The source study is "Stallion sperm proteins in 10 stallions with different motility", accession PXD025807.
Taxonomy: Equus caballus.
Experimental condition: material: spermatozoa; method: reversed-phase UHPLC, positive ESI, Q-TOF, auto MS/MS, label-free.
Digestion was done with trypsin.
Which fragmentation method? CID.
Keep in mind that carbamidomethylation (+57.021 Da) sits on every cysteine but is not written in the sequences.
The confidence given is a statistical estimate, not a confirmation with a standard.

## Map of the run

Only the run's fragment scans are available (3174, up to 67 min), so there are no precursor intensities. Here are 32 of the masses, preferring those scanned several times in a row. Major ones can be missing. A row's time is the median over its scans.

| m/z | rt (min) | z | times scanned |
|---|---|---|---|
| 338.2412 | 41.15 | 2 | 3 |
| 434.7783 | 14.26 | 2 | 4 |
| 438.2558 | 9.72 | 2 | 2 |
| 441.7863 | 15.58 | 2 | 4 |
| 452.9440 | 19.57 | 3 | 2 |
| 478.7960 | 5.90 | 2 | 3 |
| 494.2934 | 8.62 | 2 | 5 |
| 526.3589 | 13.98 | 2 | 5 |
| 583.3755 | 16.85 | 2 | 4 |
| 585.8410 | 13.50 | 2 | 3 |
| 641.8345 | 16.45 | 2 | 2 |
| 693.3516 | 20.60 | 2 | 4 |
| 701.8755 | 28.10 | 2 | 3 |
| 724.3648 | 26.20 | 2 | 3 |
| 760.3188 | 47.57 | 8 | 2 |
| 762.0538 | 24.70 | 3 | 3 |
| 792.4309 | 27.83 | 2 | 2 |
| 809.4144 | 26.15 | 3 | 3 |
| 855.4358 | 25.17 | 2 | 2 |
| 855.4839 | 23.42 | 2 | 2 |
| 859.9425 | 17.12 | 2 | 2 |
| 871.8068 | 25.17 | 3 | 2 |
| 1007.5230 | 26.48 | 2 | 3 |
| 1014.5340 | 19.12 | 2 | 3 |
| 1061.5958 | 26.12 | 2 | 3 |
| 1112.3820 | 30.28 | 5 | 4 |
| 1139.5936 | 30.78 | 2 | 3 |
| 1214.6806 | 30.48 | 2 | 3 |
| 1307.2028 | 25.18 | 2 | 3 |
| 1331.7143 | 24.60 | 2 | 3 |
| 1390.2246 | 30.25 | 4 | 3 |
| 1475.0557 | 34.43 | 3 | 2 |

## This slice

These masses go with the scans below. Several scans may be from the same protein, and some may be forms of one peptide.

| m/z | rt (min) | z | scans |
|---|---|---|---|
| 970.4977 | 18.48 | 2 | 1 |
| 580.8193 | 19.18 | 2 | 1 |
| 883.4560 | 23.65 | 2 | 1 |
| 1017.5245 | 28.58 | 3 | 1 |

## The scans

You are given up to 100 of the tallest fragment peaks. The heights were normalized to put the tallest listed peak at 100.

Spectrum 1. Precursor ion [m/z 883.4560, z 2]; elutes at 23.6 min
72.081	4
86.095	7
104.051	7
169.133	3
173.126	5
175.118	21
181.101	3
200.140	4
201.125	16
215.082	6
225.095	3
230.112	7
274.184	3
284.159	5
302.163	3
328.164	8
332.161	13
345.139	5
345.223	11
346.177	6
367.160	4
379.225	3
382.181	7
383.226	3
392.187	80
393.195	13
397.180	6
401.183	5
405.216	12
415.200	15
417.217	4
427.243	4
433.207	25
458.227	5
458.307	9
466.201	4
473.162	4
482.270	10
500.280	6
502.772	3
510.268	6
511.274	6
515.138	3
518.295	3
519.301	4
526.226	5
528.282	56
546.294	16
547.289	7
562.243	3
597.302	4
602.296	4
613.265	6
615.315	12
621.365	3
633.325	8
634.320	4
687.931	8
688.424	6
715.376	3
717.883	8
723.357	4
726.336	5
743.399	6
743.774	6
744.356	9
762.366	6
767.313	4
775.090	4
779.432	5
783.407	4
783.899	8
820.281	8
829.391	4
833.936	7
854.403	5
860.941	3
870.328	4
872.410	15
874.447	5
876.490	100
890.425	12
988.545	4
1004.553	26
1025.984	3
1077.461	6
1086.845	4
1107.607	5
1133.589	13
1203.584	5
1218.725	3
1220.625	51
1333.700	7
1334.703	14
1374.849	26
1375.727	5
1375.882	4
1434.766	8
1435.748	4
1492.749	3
Best candidate: SLMTISEQPSAYLAVR - confident
Fragment matches:
72.081 → immonium V
86.095 → immonium L/I
104.051 → immonium M
173.126 → a2
175.118 → y1
201.125 → b2
274.184 → y2
332.161 → b3
345.139 → internal-SEQ
345.223 → y3
346.177 → internal-LMT
405.216 → a4
415.200 → b4-18
433.207 → b4
458.307 → y4
502.772 → y9^2+
518.295 → a5
528.282 → b5-18
546.294 → b5
602.296 → y11-17^2+
615.315 → b6-18
621.365 → y5
633.325 → b6
717.883 → y13^2+
744.356 → b7-18
762.366 → b7
779.432 → y7
783.407 → y14^2+
872.410 → b8-18
874.447 → parent-18^2+
876.490 → y8
890.425 → b8
1004.553 → y9
1133.589 → y10
1203.584 → y11-17
1220.625 → y11
1333.700 → y12
1434.766 → y13
1492.749 → b14

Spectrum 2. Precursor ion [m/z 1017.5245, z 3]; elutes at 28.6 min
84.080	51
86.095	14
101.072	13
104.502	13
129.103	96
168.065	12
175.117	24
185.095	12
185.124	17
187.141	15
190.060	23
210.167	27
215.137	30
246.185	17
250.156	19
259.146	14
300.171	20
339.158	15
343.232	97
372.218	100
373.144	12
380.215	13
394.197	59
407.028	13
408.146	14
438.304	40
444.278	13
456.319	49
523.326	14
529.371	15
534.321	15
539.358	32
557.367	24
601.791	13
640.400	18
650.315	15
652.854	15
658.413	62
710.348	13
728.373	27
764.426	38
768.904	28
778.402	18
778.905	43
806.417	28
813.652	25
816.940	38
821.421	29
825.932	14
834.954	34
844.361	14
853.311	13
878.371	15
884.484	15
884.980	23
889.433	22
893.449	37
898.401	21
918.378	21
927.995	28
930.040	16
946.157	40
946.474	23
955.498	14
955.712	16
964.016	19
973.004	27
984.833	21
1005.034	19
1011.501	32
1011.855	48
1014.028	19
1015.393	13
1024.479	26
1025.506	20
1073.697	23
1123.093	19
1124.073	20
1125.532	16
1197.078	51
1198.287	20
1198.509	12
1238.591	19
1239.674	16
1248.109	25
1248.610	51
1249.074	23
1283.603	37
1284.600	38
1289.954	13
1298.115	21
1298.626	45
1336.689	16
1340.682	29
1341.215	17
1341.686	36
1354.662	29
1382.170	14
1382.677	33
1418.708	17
Best candidate: TLKLTTPTYGDLNHLVSATMSGVTTCLR - confident
Fragment matches:
84.080 → immonium K-17
86.095 → immonium L/I
175.117 → y1
187.141 → a2
215.137 → b2
343.232 → b3
438.304 → b4-18
444.278 → internal-KLTT
456.319 → b4
529.371 → a5
539.358 → b5-18
557.367 → b5
640.400 → b6-18
650.315 → y5
652.854 → b12^2+
658.413 → b6
778.402 → b14^2+
806.417 → y7
825.932 → b15-18^2+
834.954 → b15^2+
884.484 → b16^2+
884.980 → b16^2+ isotope
893.449 → y8
927.995 → b17^2+
1005.034 → b19-18^2+
1011.501 → parent-18^3+
1011.855 → parent-17^3+
1014.028 → b19^2+
1024.479 → y9
1123.093 → b21^2+
1125.532 → y10
1197.078 → y22^2+
1238.591 → y23-18^2+
1283.603 → y12
1284.600 → y12 isotope
1298.115 → y24^2+
1298.626 → y24^2+ isotope
1354.662 → y25^2+
1382.170 → b26^2+
1382.677 → y13
1418.708 → y26^2+

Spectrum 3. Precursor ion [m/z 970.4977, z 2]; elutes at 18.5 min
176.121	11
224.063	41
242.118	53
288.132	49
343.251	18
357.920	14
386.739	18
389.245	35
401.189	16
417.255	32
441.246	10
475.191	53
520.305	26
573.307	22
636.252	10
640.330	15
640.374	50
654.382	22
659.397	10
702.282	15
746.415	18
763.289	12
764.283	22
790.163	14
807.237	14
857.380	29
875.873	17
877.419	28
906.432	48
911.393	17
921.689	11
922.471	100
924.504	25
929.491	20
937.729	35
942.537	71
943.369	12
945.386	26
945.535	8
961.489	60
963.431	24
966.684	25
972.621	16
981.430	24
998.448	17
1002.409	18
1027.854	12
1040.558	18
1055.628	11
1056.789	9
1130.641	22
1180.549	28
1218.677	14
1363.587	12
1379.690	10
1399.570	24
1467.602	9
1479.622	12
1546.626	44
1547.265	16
Best candidate: ASFGTSGNYIPVSELNRK - probable
Fragment matches:
288.132 → b3-18
417.255 → y3
640.330 → internal-PVSELN
746.415 → y6
942.537 → y8
961.489 → parent-18^2+
981.430 → b10-17
998.448 → b10
1055.628 → y9
1218.677 → y10

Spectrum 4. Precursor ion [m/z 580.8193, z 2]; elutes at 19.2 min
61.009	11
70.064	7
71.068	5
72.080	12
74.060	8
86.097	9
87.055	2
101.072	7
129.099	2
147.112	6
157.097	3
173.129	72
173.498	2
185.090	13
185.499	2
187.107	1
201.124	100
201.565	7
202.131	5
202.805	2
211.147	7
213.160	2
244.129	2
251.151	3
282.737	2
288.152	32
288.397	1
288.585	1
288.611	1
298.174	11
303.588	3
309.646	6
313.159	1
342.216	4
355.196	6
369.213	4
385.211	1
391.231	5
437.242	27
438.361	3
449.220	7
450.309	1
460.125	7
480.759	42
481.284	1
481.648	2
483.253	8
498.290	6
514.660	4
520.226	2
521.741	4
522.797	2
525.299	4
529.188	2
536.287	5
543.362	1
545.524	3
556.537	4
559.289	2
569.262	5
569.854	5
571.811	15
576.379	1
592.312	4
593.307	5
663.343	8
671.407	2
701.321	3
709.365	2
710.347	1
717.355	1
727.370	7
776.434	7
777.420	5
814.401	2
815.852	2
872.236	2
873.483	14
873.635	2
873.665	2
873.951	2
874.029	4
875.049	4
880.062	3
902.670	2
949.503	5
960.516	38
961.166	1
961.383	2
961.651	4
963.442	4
Best candidate: TVSPLASNMLK - confident
Fragment matches:
70.064 → immonium P
72.080 → immonium V
74.060 → a1
86.097 → immonium L/I
87.055 → immonium N
147.112 → y1
157.097 → internal-SP-28
173.129 → a2
185.090 → internal-SP
187.107 → internal-VS
201.124 → b2
288.152 → b3
298.174 → internal-SPL
369.213 → internal-SPLA
385.211 → b4
391.231 → y3
437.242 → y8^2+
480.759 → y9^2+
483.253 → internal-PLASN
498.290 → b5
571.811 → parent-18^2+
592.312 → y5
663.343 → y6
776.434 → y7
873.483 → y8
960.516 → y9

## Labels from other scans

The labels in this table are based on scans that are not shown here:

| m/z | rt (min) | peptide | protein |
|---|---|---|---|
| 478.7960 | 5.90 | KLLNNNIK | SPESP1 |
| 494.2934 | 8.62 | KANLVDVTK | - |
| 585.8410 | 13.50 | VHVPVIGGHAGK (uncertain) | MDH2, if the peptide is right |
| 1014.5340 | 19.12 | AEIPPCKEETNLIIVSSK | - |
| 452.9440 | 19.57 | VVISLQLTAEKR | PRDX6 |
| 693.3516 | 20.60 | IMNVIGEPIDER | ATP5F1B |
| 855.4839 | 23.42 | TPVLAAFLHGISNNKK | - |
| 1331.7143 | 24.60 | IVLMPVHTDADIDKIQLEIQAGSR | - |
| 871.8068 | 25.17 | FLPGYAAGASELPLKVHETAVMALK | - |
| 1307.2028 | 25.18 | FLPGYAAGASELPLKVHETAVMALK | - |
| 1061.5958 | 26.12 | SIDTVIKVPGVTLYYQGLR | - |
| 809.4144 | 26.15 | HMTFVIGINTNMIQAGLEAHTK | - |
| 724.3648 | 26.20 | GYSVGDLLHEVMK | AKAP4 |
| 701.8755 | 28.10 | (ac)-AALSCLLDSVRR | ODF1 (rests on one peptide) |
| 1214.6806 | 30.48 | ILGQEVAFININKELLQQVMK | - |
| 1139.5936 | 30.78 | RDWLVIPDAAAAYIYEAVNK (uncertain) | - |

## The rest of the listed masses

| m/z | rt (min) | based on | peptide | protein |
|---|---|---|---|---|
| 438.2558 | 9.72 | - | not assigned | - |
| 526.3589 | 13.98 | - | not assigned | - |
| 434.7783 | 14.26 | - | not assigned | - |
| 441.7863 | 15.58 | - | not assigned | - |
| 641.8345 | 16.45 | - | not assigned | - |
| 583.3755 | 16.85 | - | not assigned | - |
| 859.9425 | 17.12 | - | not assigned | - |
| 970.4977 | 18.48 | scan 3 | ASFGTSGNYIPVSELNRK | Cylicin N-terminal domain-containing protein (A0A3Q2IFN4) |
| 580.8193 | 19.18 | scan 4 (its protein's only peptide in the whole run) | TVSPLASNMLK | CRISP3 (rests on one peptide) |
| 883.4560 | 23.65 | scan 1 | SLMTISEQPSAYLAVR | Cylicin N-terminal domain-containing protein (A0A3Q2IFN4) |
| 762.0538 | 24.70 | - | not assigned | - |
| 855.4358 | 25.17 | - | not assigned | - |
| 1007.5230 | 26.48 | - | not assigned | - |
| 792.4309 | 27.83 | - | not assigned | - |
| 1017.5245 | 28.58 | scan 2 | TLKLTTPTYGDLNHLVSATMSGVTTCLR | TUBB4A |
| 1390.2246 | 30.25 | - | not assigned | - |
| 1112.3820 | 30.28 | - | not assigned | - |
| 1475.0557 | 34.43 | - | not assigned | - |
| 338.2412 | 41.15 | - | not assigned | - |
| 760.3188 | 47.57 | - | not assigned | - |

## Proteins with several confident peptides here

- Scans 1 and 3: 2 peptides of Cylicin N-terminal domain-containing protein (LOC100062681, A0A3Q2IFN4). These scans cover residues 9-26 and 80-95 of its 398 residues.